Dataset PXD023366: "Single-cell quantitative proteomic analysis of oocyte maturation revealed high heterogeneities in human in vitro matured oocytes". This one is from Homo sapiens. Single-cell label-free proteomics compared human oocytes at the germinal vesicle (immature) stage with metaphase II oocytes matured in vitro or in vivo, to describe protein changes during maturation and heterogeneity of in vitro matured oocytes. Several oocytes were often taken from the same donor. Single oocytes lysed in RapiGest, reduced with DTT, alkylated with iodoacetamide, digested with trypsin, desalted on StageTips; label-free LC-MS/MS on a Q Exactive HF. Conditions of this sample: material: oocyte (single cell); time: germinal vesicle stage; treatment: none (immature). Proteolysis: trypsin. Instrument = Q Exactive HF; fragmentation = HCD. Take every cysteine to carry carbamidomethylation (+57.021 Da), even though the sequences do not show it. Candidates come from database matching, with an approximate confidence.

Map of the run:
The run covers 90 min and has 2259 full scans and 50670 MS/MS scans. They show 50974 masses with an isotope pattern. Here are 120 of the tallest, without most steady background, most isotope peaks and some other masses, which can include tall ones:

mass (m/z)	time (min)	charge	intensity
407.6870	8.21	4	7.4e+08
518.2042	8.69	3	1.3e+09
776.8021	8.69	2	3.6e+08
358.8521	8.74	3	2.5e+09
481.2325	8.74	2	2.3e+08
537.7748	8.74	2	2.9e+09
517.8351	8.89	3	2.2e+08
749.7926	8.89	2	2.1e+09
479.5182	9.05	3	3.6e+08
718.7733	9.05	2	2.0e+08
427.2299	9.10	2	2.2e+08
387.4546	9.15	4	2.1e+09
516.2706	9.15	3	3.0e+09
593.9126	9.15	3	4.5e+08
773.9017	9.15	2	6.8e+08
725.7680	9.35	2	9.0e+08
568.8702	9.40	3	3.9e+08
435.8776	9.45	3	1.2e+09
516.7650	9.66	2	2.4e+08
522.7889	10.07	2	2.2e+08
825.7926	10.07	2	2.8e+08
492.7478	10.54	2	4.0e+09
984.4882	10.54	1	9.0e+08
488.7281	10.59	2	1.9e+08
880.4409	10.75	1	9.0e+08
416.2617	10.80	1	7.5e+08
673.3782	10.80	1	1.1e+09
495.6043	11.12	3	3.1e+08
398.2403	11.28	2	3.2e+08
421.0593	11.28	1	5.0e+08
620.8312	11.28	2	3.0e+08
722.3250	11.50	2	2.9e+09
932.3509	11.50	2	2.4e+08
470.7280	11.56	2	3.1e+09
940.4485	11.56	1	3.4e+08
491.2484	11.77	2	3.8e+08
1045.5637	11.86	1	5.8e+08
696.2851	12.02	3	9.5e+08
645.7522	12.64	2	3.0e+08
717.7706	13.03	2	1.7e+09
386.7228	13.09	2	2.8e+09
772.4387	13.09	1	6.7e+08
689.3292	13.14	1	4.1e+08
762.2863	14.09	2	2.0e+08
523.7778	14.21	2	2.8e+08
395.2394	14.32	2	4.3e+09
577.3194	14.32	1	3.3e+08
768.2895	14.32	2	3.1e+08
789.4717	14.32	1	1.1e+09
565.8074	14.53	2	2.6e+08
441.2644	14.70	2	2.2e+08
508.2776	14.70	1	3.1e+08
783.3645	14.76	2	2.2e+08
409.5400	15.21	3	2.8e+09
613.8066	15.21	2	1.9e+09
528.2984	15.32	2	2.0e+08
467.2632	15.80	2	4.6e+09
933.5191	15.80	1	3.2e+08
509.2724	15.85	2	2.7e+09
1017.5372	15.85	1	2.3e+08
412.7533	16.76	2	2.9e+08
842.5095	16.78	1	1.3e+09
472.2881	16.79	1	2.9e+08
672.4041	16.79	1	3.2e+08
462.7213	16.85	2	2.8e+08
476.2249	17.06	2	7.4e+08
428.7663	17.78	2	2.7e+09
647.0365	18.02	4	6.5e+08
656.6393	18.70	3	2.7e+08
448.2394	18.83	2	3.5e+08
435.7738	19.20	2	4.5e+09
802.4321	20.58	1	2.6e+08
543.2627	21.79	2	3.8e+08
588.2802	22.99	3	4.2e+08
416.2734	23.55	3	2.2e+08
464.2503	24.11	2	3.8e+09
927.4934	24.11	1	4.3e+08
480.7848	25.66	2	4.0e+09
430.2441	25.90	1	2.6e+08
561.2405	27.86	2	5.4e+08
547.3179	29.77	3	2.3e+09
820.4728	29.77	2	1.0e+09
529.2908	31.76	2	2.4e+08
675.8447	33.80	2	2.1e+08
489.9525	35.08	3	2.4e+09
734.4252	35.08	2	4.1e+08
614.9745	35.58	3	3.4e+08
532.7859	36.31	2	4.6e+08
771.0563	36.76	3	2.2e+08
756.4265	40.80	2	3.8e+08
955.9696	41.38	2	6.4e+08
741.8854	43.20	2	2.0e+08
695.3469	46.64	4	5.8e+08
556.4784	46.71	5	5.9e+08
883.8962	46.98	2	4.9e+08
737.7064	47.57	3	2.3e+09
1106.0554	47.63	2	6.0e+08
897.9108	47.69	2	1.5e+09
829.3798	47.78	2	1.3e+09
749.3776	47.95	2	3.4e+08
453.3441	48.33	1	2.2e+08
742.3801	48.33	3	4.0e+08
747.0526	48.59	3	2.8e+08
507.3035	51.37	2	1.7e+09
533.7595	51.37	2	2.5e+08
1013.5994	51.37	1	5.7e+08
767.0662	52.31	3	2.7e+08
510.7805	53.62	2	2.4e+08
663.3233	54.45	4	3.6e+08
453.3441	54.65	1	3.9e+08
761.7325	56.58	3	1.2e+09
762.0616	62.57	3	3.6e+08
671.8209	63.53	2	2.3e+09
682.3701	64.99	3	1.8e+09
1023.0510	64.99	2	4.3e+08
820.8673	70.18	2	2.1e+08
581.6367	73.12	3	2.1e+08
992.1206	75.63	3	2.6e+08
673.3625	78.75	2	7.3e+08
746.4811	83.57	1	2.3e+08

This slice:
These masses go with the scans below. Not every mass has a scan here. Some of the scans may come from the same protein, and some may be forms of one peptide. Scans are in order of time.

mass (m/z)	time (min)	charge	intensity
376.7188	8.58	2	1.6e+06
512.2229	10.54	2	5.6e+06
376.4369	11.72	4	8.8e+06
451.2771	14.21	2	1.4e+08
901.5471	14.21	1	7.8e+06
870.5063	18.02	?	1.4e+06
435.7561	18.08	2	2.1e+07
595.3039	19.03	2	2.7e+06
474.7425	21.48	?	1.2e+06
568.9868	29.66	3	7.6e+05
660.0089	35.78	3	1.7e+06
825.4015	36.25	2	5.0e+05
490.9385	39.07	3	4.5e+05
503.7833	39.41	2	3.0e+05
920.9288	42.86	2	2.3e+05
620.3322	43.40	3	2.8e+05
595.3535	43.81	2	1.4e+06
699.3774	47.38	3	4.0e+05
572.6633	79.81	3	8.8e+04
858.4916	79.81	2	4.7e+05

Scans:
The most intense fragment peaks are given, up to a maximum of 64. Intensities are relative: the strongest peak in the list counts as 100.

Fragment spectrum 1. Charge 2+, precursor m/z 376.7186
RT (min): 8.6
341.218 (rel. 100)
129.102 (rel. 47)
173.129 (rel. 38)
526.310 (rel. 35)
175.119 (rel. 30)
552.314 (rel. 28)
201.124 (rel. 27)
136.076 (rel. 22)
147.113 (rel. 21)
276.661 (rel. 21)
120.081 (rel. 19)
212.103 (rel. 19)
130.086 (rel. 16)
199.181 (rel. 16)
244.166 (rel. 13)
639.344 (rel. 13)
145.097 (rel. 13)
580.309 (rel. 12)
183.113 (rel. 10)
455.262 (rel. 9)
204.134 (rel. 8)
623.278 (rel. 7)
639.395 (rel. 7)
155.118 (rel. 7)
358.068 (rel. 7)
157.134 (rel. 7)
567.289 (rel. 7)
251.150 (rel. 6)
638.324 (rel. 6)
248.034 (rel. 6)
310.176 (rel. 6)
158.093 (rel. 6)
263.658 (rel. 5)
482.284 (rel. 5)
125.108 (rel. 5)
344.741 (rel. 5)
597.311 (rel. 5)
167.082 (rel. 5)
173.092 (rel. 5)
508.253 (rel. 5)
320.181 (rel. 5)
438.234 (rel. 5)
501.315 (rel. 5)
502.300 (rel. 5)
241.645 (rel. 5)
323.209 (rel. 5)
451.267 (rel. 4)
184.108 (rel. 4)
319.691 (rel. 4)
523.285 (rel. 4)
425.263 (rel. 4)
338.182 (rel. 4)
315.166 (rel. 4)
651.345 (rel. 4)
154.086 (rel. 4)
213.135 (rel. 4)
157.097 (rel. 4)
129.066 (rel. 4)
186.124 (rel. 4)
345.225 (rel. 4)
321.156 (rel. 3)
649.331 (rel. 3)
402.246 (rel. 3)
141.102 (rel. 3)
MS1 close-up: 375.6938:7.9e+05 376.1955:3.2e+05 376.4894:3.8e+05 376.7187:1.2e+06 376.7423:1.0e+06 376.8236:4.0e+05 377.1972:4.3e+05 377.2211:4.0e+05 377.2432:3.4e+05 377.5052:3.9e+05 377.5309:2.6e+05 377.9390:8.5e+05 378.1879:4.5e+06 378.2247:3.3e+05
Call: LSPNPPK (near certain)
Source protein: SWI/SNF-related matrix-associated actin-dependent regulator of chromatin subfamily A member 2 (SMARCA2, P51531)
Matched peaks: 341.218 y3, 129.102 y1-H2O, 173.129 a2, 552.314 y5, 201.124 b2, 147.113 y1, 276.661 y5++, 212.103 PN internal, 130.086 y1-NH3, 244.166 y2, 639.344 y6, 183.113 b2-H2O, 455.262 y4, 438.234 y4-NH3, 323.209 y3-H2O, 184.108 PN-CO internal

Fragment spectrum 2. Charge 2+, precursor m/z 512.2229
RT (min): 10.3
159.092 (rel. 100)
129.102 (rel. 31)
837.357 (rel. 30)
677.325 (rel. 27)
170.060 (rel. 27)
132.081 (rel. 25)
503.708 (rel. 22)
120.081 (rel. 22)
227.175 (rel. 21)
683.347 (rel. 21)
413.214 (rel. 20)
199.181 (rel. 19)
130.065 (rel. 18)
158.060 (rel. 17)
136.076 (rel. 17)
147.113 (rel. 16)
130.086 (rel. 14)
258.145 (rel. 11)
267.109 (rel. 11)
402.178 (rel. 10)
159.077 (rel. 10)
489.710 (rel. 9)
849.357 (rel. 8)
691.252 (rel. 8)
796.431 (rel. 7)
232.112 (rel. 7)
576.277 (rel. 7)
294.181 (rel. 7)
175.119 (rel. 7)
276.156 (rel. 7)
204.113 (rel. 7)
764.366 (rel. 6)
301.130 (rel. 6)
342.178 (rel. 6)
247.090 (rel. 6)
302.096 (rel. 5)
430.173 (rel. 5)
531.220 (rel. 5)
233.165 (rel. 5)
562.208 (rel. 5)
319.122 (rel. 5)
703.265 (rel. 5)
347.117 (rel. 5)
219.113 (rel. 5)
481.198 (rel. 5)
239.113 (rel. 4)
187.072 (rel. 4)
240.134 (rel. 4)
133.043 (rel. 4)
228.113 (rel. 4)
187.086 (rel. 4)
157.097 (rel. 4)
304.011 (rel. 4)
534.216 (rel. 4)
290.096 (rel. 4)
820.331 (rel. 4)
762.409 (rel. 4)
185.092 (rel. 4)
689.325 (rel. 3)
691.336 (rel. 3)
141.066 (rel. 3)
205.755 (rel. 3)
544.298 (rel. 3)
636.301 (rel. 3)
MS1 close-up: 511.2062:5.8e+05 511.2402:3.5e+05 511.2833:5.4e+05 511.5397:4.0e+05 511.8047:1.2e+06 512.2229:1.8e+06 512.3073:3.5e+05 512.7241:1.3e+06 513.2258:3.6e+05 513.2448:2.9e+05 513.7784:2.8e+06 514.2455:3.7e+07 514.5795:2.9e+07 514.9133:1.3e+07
Call: WCTYHEK (near certain)
Source protein: Aldo-keto reductase family 1 member B1 (AKR1B1, P15121)
Matched peaks: 159.092 immonium W, 129.102 y1-H2O, 837.357 y6, 677.325 y5, 503.708 precursor-NH3++, 413.214 y3, 136.076 immonium Y, 147.113 y1, 130.086 y1-NH3, 258.145 y2-H2O, 267.109 HE internal, 402.178 TYH internal, 576.277 y4, 276.156 y2, 301.130 YH internal, 430.173 YHE internal, 531.220 TYHE internal, 562.208 CTYH internal, 319.122 a2, 347.117 b2, 239.113 HE-CO internal, 133.043 immonium C(cam), 820.331 y6-NH3

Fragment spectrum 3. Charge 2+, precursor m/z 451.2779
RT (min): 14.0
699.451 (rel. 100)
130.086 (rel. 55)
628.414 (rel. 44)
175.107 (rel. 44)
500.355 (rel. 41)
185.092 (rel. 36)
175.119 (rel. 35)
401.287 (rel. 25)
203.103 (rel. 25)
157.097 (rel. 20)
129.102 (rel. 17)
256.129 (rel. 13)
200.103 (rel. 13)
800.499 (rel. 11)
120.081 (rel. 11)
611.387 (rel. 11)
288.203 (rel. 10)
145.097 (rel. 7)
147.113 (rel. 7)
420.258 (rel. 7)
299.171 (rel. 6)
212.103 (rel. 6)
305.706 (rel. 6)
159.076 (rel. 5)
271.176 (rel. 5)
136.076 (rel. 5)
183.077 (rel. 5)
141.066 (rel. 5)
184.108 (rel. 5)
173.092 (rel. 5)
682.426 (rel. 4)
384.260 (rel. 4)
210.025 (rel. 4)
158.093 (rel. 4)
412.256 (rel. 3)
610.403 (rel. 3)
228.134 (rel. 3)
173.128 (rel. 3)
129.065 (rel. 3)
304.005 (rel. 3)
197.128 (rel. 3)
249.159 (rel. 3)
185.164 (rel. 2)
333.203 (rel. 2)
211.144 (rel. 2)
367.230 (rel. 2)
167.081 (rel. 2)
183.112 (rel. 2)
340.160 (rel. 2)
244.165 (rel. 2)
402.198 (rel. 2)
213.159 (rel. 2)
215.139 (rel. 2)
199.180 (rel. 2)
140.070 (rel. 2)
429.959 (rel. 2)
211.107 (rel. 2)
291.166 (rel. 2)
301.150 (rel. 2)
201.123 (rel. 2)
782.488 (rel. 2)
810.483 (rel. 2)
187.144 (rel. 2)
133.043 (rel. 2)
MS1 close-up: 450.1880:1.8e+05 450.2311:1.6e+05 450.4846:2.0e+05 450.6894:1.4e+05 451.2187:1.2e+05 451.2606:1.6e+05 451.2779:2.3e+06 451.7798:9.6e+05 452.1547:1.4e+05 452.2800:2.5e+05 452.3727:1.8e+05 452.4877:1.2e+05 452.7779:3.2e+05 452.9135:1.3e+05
Call: TTAQVLIR (near certain)
Source protein: Aldo-keto reductase family 1 member B1 (AKR1B1, P15121) (or a close relative)
Matched peaks: 699.451 y6, 628.414 y5, 175.107 a2, 500.355 y4, 185.092 b2-H2O, 175.119 y1, 401.287 y3, 203.103 b2, 256.129 b3-H2O, 200.103 AQ internal, 800.499 y7, 611.387 y5-NH3, 288.203 y2, 145.097 TA-CO internal, 299.171 AQV internal, 271.176 y2-NH3, 173.092 TA internal, 682.426 y6-NH3, 384.260 y3-NH3, 158.093 y1-NH3, 412.256 AQVL internal, 228.134 QV internal, 185.164 VL-CO internal, 402.198 b4, 213.159 VL internal, 301.150 TAQ internal, 782.488 y7-H2O

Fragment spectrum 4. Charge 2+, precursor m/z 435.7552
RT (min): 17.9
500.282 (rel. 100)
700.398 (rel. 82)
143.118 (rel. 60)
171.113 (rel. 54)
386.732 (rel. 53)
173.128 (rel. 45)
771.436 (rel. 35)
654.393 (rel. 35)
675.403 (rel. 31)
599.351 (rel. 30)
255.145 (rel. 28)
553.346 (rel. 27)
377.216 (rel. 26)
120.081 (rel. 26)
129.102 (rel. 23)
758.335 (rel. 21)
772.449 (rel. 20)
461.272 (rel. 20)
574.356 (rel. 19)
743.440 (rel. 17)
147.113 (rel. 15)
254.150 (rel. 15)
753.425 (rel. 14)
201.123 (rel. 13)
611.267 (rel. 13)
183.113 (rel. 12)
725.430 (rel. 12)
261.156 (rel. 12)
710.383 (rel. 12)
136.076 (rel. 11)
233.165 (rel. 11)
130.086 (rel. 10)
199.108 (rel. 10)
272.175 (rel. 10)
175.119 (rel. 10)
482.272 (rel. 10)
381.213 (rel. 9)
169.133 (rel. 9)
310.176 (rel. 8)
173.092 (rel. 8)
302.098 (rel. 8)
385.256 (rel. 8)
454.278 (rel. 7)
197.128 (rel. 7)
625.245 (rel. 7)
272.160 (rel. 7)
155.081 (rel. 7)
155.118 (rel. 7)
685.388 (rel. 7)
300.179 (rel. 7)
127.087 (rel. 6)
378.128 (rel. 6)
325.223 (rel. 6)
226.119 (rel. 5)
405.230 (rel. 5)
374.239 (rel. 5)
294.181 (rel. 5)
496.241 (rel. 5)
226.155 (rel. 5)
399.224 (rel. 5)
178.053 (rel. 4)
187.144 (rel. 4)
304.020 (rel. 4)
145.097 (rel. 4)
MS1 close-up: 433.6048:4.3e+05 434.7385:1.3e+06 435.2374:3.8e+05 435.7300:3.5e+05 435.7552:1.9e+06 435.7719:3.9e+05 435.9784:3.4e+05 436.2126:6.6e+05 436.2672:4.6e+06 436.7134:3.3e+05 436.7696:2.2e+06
Call: VDLATVPR (near certain)
Source protein: 5-cytosine rRNA methyltransferase NSUN4 (NSUN4, Q96CB9)
Matched peaks: 771.436 y7, 255.145 y2-NH3, 377.216 y7-H2O++, 753.425 y7-H2O, 272.175 y2, 175.119 y1, 381.213 b4-H2O, 310.176 b3-H2O, 454.278 y4-H2O, 399.224 b4
Probably co-isolated: VPTISINK (2+, m/z 436.27): 147.113 y1, 197.128 b2, 261.156 y2, 374.239 y3, 461.272 y4, 574.356 y5, 675.403 y6

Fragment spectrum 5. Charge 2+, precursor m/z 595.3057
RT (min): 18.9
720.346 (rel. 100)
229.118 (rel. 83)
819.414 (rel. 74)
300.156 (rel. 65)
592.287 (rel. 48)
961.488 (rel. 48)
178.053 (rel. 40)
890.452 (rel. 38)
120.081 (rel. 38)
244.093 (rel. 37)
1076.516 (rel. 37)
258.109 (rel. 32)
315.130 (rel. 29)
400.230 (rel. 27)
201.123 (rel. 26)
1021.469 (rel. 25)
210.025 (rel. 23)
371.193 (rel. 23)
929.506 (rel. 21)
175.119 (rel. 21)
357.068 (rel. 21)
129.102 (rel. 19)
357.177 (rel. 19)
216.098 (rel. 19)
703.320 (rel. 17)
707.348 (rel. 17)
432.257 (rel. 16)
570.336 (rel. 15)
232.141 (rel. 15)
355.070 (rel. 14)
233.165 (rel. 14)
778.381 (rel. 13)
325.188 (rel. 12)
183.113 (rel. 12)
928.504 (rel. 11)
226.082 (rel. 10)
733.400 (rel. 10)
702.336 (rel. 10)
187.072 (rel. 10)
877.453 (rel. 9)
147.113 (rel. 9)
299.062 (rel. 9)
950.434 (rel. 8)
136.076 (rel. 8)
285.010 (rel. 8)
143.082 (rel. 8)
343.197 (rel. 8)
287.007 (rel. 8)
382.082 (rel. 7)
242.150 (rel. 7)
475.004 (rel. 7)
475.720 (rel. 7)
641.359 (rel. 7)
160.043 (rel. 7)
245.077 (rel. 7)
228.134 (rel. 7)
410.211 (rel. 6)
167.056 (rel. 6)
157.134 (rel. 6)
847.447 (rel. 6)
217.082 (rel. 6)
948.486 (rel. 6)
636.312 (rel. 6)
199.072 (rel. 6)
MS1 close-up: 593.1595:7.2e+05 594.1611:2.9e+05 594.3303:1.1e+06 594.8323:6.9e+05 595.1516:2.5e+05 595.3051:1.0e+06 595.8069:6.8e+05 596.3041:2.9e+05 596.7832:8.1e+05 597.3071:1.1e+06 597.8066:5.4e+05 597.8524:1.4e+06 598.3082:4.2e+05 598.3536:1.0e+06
Call: IDAAVQCSLGR (near certain)
Source protein: Zygote arrest protein 1 (ZAR1, Q86SH2)
Matched peaks: 720.346 y6, 229.118 b2, 819.414 y7, 300.156 b3, 592.287 y5, 961.488 y9, 890.452 y8, 1076.516 y10, 258.109 DAA internal, 201.123 a2, 371.193 b4, 175.119 y1, 357.177 DAAV internal, 703.320 y6-NH3, 432.257 y4, 232.141 y2, 702.336 y6-H2O, 187.072 DA internal, 143.082 AA internal, 343.197 a4, 242.150 AAV internal, 228.134 VQ internal, 410.211 y7++

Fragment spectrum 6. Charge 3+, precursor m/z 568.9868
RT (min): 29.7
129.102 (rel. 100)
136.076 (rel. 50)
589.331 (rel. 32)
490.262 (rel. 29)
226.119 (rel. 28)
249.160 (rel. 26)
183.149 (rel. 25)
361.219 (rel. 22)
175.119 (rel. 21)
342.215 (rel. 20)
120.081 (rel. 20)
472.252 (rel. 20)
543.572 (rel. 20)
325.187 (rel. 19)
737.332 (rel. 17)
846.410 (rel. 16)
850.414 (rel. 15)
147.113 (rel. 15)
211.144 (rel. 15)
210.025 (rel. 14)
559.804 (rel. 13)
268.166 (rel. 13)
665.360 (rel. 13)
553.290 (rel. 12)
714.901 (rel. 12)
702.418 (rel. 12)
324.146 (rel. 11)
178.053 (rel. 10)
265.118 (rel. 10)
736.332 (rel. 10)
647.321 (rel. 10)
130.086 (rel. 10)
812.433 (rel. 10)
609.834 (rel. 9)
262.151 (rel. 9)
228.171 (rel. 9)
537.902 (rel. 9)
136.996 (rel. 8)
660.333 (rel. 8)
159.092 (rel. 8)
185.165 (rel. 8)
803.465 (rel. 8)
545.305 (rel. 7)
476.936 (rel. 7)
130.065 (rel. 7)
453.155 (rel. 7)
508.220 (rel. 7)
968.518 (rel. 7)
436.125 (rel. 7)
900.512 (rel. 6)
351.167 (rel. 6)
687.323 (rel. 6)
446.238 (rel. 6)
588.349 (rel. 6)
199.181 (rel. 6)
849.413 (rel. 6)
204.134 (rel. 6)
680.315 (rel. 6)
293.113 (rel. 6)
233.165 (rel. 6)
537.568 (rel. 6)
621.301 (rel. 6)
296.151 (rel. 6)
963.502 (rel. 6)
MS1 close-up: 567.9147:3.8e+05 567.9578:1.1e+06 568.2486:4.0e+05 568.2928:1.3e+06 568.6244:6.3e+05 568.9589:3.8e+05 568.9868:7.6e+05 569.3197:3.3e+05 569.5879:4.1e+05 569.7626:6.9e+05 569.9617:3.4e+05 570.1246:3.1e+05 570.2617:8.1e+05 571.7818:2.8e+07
Call: LYPLIHDVHTQLAGK (very likely)
Source protein: Polyadenylate-binding protein 1-like (PABPC1L, Q4VXU2)
Matched peaks: 129.102 y1-H2O, 136.076 immonium Y, 249.160 a2, 147.113 y1, 553.290 y10++, 714.901 y13++, 130.086 y1-NH3, 609.834 y11++, 476.936 y13+++, 968.518 y9, 204.134 y2
Probably co-isolated: YEWDVAEAR (2+, m/z 569.76): 175.119 y1, 293.113 b2, 446.238 y4, 545.305 y5, 660.333 y6, 846.410 y7

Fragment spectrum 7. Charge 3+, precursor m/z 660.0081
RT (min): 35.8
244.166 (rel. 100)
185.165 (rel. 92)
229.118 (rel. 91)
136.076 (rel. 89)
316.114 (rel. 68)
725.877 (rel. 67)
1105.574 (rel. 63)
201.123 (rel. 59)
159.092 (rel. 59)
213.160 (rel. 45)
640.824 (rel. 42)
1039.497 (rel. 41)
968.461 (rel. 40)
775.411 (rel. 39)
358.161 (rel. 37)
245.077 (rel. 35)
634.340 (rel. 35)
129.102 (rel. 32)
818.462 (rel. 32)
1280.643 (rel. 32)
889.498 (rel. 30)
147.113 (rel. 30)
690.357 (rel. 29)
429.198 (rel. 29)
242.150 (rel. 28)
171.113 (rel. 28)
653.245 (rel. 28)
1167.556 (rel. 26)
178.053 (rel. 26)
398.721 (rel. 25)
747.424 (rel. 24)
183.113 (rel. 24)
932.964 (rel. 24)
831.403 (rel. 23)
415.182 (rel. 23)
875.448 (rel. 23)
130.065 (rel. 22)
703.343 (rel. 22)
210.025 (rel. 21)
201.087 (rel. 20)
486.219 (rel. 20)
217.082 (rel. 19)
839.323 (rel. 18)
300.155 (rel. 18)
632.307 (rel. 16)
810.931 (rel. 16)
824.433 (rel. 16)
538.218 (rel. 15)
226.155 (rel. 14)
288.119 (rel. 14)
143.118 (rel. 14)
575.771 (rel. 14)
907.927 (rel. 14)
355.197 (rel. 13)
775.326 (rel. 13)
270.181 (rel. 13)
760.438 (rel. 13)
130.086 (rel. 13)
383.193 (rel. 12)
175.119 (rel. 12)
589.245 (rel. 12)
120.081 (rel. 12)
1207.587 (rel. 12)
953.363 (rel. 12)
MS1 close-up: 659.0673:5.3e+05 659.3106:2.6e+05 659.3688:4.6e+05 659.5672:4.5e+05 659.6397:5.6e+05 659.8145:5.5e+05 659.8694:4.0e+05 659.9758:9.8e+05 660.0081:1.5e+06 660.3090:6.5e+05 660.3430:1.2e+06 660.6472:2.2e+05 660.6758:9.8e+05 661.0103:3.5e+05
Call: IDEAVAVLQAHQAMEQPK (near certain)
Source protein: Polyadenylate-binding protein 1-like (PABPC1L, Q4VXU2)
Matched peaks: 244.166 y2, 229.118 b2, 316.114 DEA internal, 725.877 y13++, 201.123 a2, 640.824 y11++, 1039.497 y9, 968.461 y8, 775.411 y14++, 358.161 b3, 245.077 DE internal, 129.102 y1-H2O, 1280.643 y11, 147.113 y1, 690.357 y12++, 429.198 b4, 242.150 LQ internal, 171.113 AV internal, 1167.556 y10, 932.964 y17++, 831.403 y7, 415.182 DEAV internal, 875.448 y16++, 703.343 y6, 201.087 EA internal, 217.082 DE-CO internal, 300.155 EAV internal, 632.307 y5, 810.931 y15++, 226.155 y2-H2O, 143.118 AV-CO internal, 575.771 y10-NH3++, 355.197 y3-NH3, 270.181 VAV internal, 130.086 y1-NH3
Probably co-isolated: VLSEAAISASLEK (2+, m/z 659.37): 213.160 b2, 634.340 y6, 747.424 y7, 818.462 y8, 889.498 y9, 1105.574 y11

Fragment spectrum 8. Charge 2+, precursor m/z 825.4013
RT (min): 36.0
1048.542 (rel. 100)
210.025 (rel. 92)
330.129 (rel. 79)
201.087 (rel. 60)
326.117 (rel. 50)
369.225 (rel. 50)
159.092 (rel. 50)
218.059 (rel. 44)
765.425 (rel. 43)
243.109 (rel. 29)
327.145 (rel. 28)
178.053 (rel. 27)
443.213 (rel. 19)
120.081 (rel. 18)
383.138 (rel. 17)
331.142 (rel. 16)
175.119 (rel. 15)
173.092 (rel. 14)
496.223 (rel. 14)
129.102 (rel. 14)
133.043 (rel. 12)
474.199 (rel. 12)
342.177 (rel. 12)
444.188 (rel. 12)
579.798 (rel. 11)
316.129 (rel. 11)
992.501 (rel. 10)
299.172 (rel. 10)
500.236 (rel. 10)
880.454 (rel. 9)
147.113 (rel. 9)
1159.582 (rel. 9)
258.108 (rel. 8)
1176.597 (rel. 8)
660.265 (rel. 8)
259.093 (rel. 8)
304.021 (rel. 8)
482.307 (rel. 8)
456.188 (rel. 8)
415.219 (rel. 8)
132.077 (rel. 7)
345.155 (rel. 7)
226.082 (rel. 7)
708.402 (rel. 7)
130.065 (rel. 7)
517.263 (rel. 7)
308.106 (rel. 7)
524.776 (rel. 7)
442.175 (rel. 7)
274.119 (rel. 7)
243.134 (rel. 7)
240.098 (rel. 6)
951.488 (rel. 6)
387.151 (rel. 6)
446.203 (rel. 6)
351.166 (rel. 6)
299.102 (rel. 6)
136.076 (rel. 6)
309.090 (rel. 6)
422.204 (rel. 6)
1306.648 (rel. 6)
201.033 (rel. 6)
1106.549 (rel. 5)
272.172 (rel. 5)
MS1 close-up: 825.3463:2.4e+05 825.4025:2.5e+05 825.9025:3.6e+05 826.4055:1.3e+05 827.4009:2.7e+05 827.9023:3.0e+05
Call: ASWEQPADGPELPPR (near certain)
Source protein: Zygote arrest protein 1 (ZAR1, Q86SH2)
Matched peaks: 1048.542 y10, 369.225 y3, 159.092 immonium W, 765.425 y7, 327.145 b3-H2O, 175.119 y1, 474.199 b4, 444.188 WEQ internal, 579.798 y11-H2O++, 880.454 y8, 1159.582 y11-NH3, 1176.597 y11, 482.307 y4, 456.188 b4-H2O, 345.155 b3, 708.402 y6, 524.776 y10++, 951.488 y9, 446.203 a4, 272.172 y2

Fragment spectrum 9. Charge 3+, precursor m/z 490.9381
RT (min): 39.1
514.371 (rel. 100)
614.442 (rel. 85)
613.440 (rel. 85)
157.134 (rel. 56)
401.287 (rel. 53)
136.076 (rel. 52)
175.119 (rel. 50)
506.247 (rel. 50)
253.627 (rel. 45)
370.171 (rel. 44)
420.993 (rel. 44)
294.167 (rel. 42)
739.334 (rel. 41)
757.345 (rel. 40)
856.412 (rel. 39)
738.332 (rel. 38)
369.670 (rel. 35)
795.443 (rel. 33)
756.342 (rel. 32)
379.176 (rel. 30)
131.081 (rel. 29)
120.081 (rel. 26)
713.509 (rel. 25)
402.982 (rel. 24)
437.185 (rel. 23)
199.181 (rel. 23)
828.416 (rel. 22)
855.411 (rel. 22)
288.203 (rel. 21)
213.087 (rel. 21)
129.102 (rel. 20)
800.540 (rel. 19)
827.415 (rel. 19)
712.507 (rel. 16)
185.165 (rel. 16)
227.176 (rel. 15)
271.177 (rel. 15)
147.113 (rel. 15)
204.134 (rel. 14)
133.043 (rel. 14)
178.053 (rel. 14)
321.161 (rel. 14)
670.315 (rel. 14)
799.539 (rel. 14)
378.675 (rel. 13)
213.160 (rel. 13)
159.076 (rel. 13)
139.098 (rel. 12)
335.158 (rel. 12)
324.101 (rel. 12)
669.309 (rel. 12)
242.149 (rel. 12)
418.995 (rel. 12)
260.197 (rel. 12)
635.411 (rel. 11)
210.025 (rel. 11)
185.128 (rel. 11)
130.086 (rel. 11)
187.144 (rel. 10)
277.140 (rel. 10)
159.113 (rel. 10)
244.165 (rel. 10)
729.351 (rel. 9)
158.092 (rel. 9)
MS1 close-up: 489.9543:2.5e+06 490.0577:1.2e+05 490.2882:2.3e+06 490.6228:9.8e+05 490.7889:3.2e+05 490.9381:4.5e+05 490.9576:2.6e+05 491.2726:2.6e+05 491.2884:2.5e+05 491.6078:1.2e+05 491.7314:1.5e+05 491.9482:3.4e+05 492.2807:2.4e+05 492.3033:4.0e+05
Call: SALLFQHEDLIGK (likely); LLNDTTNSNPLIR (long shot)
The evidence is split between these peptides.
Source protein: Piwi-like protein 1 (PIWIL1, Q96J94), if the peptide is right
Matched peaks under the best match: 131.081 a2, 120.081 immonium F, 129.102 y1-H2O, 147.113 y1, 204.134 y2, 159.076 b2, 130.086 y1-NH3, 159.113 y3++, 244.165 a3
Probably co-isolated: RHPDYSVVLLLR (3+, m/z 489.95): 175.119 y1, 288.203 y2, 294.167 b2, 401.287 y3, 506.247 b4, 514.371 y4, 613.440 y5, 669.309 b5, 712.507 y6, 756.342 b6, 799.539 y7, 855.411 b7

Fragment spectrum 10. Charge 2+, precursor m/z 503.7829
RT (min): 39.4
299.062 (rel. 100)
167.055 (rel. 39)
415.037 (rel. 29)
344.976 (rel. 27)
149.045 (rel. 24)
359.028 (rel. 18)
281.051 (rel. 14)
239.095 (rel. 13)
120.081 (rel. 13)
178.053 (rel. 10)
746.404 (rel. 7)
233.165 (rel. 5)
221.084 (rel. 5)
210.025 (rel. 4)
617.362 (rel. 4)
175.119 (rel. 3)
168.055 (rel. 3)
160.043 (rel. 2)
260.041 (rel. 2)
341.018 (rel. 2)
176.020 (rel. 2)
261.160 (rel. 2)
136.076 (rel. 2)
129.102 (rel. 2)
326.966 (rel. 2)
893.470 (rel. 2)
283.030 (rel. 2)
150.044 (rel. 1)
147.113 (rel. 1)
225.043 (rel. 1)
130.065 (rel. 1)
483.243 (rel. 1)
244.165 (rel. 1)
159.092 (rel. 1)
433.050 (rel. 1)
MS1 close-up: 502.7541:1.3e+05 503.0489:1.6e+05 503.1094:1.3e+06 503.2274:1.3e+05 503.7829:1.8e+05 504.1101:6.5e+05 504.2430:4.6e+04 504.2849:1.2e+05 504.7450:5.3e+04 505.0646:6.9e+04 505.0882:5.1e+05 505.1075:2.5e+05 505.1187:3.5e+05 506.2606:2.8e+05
Call: LFELTVER (very likely)
Source protein: VIP36-like protein (LMAN2L, Q9H0V9)
Matched peaks: 120.081 immonium F, 746.404 y6, 233.165 a2, 617.362 y5, 175.119 y1, 261.160 b2, 893.470 y7

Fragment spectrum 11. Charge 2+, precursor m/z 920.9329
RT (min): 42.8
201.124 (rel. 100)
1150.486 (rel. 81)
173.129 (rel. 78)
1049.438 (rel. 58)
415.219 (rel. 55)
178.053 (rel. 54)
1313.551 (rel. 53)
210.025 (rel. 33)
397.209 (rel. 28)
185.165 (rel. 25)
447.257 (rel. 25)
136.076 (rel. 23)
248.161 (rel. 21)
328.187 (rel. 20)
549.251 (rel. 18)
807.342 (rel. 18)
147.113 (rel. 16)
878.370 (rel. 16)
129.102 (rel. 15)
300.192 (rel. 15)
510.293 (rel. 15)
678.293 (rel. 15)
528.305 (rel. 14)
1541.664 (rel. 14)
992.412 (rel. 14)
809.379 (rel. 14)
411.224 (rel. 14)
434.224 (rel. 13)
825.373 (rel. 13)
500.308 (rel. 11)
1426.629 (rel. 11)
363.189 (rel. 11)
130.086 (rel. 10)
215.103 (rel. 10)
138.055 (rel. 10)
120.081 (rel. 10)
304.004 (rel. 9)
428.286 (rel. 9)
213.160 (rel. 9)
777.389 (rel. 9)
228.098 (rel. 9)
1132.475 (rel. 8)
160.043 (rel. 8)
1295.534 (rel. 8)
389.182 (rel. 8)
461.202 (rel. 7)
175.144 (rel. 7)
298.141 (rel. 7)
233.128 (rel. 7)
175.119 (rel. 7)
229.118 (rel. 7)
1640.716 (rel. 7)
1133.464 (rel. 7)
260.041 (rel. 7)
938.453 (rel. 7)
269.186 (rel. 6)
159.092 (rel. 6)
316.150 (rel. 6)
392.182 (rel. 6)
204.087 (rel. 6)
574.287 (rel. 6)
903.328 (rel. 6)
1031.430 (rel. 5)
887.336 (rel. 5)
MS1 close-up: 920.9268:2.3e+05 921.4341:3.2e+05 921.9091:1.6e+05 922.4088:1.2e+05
Call: SIVDLYTGNAEEDADTK (near certain)
Source protein: ERO1-like protein beta (ERO1B, Q86YB8)
Matched peaks: 201.124 b2, 1150.486 y11, 173.129 a2, 1049.438 y10, 415.219 b4, 1313.551 y12, 397.209 b4-H2O, 185.165 IV-CO internal, 136.076 immonium Y, 248.161 y2, 328.187 IVD internal, 549.251 y5, 807.342 y7, 147.113 y1, 878.370 y8, 129.102 y1-H2O, 300.192 b3, 510.293 b5-H2O, 678.293 y6, 528.305 b5, 1541.664 y14, 992.412 y9, 434.224 y4, 500.308 a5, 1426.629 y13, 363.189 y3, 130.086 y1-NH3, 215.103 VD internal, 213.160 IV internal, 1132.475 y11-H2O, 1295.534 y12-H2O, 229.118 DL internal, 1640.716 y15, 1133.464 y11-NH3, 392.182 DLY internal, 1031.430 y10-H2O

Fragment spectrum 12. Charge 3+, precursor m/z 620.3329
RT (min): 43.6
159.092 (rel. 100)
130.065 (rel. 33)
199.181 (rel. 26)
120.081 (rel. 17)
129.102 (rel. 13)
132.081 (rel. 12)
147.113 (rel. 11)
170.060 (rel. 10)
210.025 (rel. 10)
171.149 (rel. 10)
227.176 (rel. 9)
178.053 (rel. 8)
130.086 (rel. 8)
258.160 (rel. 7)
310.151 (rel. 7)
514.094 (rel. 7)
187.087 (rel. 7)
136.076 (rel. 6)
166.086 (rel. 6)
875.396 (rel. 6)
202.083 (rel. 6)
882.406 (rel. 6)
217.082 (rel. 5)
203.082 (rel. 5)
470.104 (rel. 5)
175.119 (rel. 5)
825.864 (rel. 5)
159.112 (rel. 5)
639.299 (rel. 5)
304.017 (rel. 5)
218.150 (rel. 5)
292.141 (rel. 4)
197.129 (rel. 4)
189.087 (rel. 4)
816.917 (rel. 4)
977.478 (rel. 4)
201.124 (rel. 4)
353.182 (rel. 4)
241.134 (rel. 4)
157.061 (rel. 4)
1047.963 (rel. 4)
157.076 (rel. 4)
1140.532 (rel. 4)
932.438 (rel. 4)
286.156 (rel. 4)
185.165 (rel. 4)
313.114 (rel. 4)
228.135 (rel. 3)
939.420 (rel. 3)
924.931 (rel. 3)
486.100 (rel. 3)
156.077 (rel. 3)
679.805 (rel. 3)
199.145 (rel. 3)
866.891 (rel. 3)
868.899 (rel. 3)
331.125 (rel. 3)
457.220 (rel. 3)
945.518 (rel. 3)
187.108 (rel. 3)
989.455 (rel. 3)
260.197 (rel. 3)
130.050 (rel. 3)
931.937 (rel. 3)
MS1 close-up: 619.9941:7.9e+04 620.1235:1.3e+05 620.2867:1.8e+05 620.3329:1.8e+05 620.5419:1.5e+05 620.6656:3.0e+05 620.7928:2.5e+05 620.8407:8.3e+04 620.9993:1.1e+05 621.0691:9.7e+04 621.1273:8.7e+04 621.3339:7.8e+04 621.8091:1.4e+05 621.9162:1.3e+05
Call: LIILEHYSQASEWAAK (very likely)
Source protein: Glucosamine-6-phosphate deaminase 1 (GNPDA1, P46926)
Matched peaks: 159.092 immonium W, 199.181 a2, 129.102 y1-H2O, 147.113 y1, 227.176 b2, 130.086 y1-NH3, 136.076 immonium Y, 639.299 y11++, 218.150 y2, 977.478 y9, 201.124 y2-NH3, 1140.532 y10

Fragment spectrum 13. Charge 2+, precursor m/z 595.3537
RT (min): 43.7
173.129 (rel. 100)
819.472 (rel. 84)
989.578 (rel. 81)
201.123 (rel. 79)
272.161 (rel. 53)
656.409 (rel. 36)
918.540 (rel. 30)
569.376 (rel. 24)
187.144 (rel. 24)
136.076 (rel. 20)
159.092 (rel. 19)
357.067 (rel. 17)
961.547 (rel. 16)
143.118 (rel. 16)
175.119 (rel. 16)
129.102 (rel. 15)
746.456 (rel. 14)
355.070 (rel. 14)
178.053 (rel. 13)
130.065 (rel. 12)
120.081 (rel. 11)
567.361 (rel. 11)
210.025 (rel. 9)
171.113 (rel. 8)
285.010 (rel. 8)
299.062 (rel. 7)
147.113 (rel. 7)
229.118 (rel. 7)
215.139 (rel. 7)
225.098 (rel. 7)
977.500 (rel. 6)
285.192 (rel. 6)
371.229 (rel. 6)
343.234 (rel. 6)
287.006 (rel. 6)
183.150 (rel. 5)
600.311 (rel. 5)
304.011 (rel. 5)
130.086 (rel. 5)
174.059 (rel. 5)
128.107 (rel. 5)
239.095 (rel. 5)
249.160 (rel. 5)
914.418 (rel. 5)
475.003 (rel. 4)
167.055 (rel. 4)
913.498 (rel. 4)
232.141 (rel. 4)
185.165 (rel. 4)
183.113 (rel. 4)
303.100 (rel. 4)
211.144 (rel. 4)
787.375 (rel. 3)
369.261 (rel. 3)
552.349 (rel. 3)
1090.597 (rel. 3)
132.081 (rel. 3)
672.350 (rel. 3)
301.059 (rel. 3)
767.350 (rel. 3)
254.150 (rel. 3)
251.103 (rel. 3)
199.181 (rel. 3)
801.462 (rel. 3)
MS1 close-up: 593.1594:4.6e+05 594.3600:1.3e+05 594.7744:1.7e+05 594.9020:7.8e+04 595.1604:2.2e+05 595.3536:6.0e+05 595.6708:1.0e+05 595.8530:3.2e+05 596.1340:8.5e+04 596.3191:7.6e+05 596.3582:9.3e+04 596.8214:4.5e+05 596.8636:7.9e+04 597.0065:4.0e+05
Call: TVAVYSPLALR (near certain)
Source protein: Zygote arrest protein 1 (ZAR1, Q86SH2)
Matched peaks: 173.129 a2, 819.472 y7, 989.578 y9, 201.123 b2, 272.161 b3, 656.409 y6, 918.540 y8, 569.376 y5, 136.076 immonium Y, 143.118 VA-CO internal, 175.119 y1, 171.113 VA internal, 285.192 y5++, 371.229 b4, 343.234 a4, 183.150 PL-CO internal, 183.113 b2-H2O, 211.144 PL internal, 552.349 y5-NH3, 254.150 b3-H2O, 251.103 YS internal, 801.462 y7-H2O

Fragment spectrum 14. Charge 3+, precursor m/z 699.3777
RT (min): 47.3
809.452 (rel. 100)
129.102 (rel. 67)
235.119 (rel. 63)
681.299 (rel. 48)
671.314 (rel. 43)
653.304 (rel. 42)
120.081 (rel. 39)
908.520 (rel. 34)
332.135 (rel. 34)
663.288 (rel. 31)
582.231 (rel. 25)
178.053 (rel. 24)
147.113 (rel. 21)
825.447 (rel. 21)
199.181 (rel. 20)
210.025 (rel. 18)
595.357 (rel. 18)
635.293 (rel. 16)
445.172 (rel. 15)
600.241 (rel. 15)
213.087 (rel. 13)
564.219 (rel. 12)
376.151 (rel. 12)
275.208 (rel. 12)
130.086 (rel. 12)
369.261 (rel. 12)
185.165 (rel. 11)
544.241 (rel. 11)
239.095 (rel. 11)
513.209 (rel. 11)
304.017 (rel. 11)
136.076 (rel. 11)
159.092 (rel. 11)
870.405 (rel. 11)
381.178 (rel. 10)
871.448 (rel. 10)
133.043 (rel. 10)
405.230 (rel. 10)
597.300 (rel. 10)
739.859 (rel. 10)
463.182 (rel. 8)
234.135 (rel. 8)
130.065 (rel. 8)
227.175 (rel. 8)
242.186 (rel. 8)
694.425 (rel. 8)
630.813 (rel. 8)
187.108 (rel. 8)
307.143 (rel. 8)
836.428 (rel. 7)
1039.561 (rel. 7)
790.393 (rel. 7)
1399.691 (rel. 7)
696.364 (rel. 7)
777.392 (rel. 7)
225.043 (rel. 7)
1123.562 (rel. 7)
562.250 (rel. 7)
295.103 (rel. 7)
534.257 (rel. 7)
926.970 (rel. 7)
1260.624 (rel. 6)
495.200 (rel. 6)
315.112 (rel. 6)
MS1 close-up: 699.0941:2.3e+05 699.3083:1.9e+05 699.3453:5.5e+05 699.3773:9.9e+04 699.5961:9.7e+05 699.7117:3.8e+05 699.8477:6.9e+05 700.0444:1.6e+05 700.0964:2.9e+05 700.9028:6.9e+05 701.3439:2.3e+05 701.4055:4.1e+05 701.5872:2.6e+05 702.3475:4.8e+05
Call: ILQATGLPQHLSHFVFCK (very likely)
Source protein: Kinesin-like protein KIF13B (KIF13B, Q9NQT8)
Matched peaks: 129.102 y1-H2O, 120.081 immonium F, 147.113 y1, 199.181 a2, 130.086 y1-NH3, 871.448 y15++, 133.043 immonium C(cam), 227.175 b2, 307.143 y2, 1399.691 y11, 926.970 y16-NH3++
Probably co-isolated: LVRPEVDVM(ox)CTAFHDNEETFLKK (4+, m/z 699.34): 275.208 y2, 369.261 b3, 595.357 b5, 694.425 b6, 809.452 b7, 908.520 b8, 1123.562 y9, 1260.624 y10

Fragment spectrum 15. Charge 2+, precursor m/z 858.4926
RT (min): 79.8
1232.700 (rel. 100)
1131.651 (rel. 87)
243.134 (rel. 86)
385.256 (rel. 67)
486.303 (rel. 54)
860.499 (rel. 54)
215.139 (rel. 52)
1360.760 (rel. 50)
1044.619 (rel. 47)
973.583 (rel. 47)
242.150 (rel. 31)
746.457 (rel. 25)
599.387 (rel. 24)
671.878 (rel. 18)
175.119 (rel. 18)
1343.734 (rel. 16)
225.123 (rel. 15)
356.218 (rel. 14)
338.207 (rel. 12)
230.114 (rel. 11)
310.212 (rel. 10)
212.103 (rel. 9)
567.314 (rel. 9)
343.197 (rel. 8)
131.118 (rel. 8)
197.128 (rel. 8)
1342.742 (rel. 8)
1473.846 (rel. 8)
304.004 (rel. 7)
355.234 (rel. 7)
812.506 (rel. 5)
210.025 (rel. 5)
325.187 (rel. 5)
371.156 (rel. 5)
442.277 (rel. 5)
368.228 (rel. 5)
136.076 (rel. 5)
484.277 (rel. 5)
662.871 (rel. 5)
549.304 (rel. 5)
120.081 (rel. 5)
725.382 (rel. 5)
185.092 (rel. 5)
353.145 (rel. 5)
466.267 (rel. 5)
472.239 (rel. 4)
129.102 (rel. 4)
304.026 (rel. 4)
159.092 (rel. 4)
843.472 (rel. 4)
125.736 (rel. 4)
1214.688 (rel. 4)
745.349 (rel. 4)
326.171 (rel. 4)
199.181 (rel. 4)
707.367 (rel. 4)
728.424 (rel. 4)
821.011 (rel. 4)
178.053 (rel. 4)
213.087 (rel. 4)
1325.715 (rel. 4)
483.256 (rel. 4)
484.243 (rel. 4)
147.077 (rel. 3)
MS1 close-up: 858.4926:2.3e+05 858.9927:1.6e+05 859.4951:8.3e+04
Call: ELIQTSALNFLTPLR (near certain)
Source protein: Endophilin-B1 (SH3GLB1, Q9Y371)
Matched peaks: 1232.700 y11, 1131.651 y10, 243.134 b2, 385.256 y3, 486.303 y4, 860.499 y7, 215.139 a2, 1360.760 y12, 1044.619 y9, 973.583 y8, 242.150 IQ internal, 746.457 y6, 599.387 y5, 671.878 y12-H2O++, 175.119 y1, 1343.734 y12-NH3, 225.123 b2-H2O, 356.218 b3, 338.207 b3-H2O, 230.114 QT internal, 212.103 QT-H2O internal, 567.314 b5-H2O, 343.197 IQT internal, 1342.742 y12-H2O, 1473.846 y13, 355.234 LIQ internal, 325.187 IQT-H2O internal, 368.228 y3-NH3, 484.277 b4, 120.081 immonium F, 725.382 b7-H2O, 466.267 b4-H2O, 843.472 y7-NH3, 1214.688 y11-H2O, 728.424 y13-H2O++

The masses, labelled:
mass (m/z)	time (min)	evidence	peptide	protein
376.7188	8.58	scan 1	LSPNPPK	SMARCA2
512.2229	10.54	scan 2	WCTYHEK	AKR1B1
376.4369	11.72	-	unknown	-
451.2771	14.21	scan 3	TTAQVLIR	AKR1B1 (or a close relative)
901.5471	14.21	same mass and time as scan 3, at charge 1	TTAQVLIR	AKR1B1 (or a close relative)
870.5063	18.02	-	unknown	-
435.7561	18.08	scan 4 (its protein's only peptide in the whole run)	VDLATVPR	NSUN4 (rests on one peptide)
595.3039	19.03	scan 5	IDAAVQCSLGR	ZAR1
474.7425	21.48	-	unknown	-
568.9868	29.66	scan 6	LYPLIHDVHTQLAGK	PABPC1L
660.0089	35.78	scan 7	IDEAVAVLQAHQAMEQPK	PABPC1L
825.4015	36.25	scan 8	ASWEQPADGPELPPR	ZAR1
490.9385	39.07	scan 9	SALLFQHEDLIGK (uncertain)	PIWIL1, if the peptide is right
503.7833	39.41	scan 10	LFELTVER	LMAN2L
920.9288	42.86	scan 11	SIVDLYTGNAEEDADTK	ERO1B
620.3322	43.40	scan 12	LIILEHYSQASEWAAK	GNPDA1
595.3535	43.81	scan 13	TVAVYSPLALR	ZAR1
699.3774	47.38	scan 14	ILQATGLPQHLSHFVFCK	KIF13B
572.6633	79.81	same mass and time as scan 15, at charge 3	ELIQTSALNFLTPLR	SH3GLB1
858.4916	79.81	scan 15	ELIQTSALNFLTPLR	SH3GLB1

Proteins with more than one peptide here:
- Scans 2 and 3: 2 peptides of Aldo-keto reductase family 1 member B1 (AKR1B1, P15121). These scans cover residues 80-86 and 244-251 of its 316 residues. 1 of the peptides could also come from a close relative.
- Scans 5, 8 and 13: 3 peptides of Zygote arrest protein 1 (ZAR1, Q86SH2). These scans cover residues 114-124, 178-188 and 251-265 of its 424 residues.
- Scans 6 and 7: 2 peptides of Polyadenylate-binding protein 1-like (PABPC1L, Q4VXU2). These scans cover residues 557-571 and 598-615 of its 619 residues.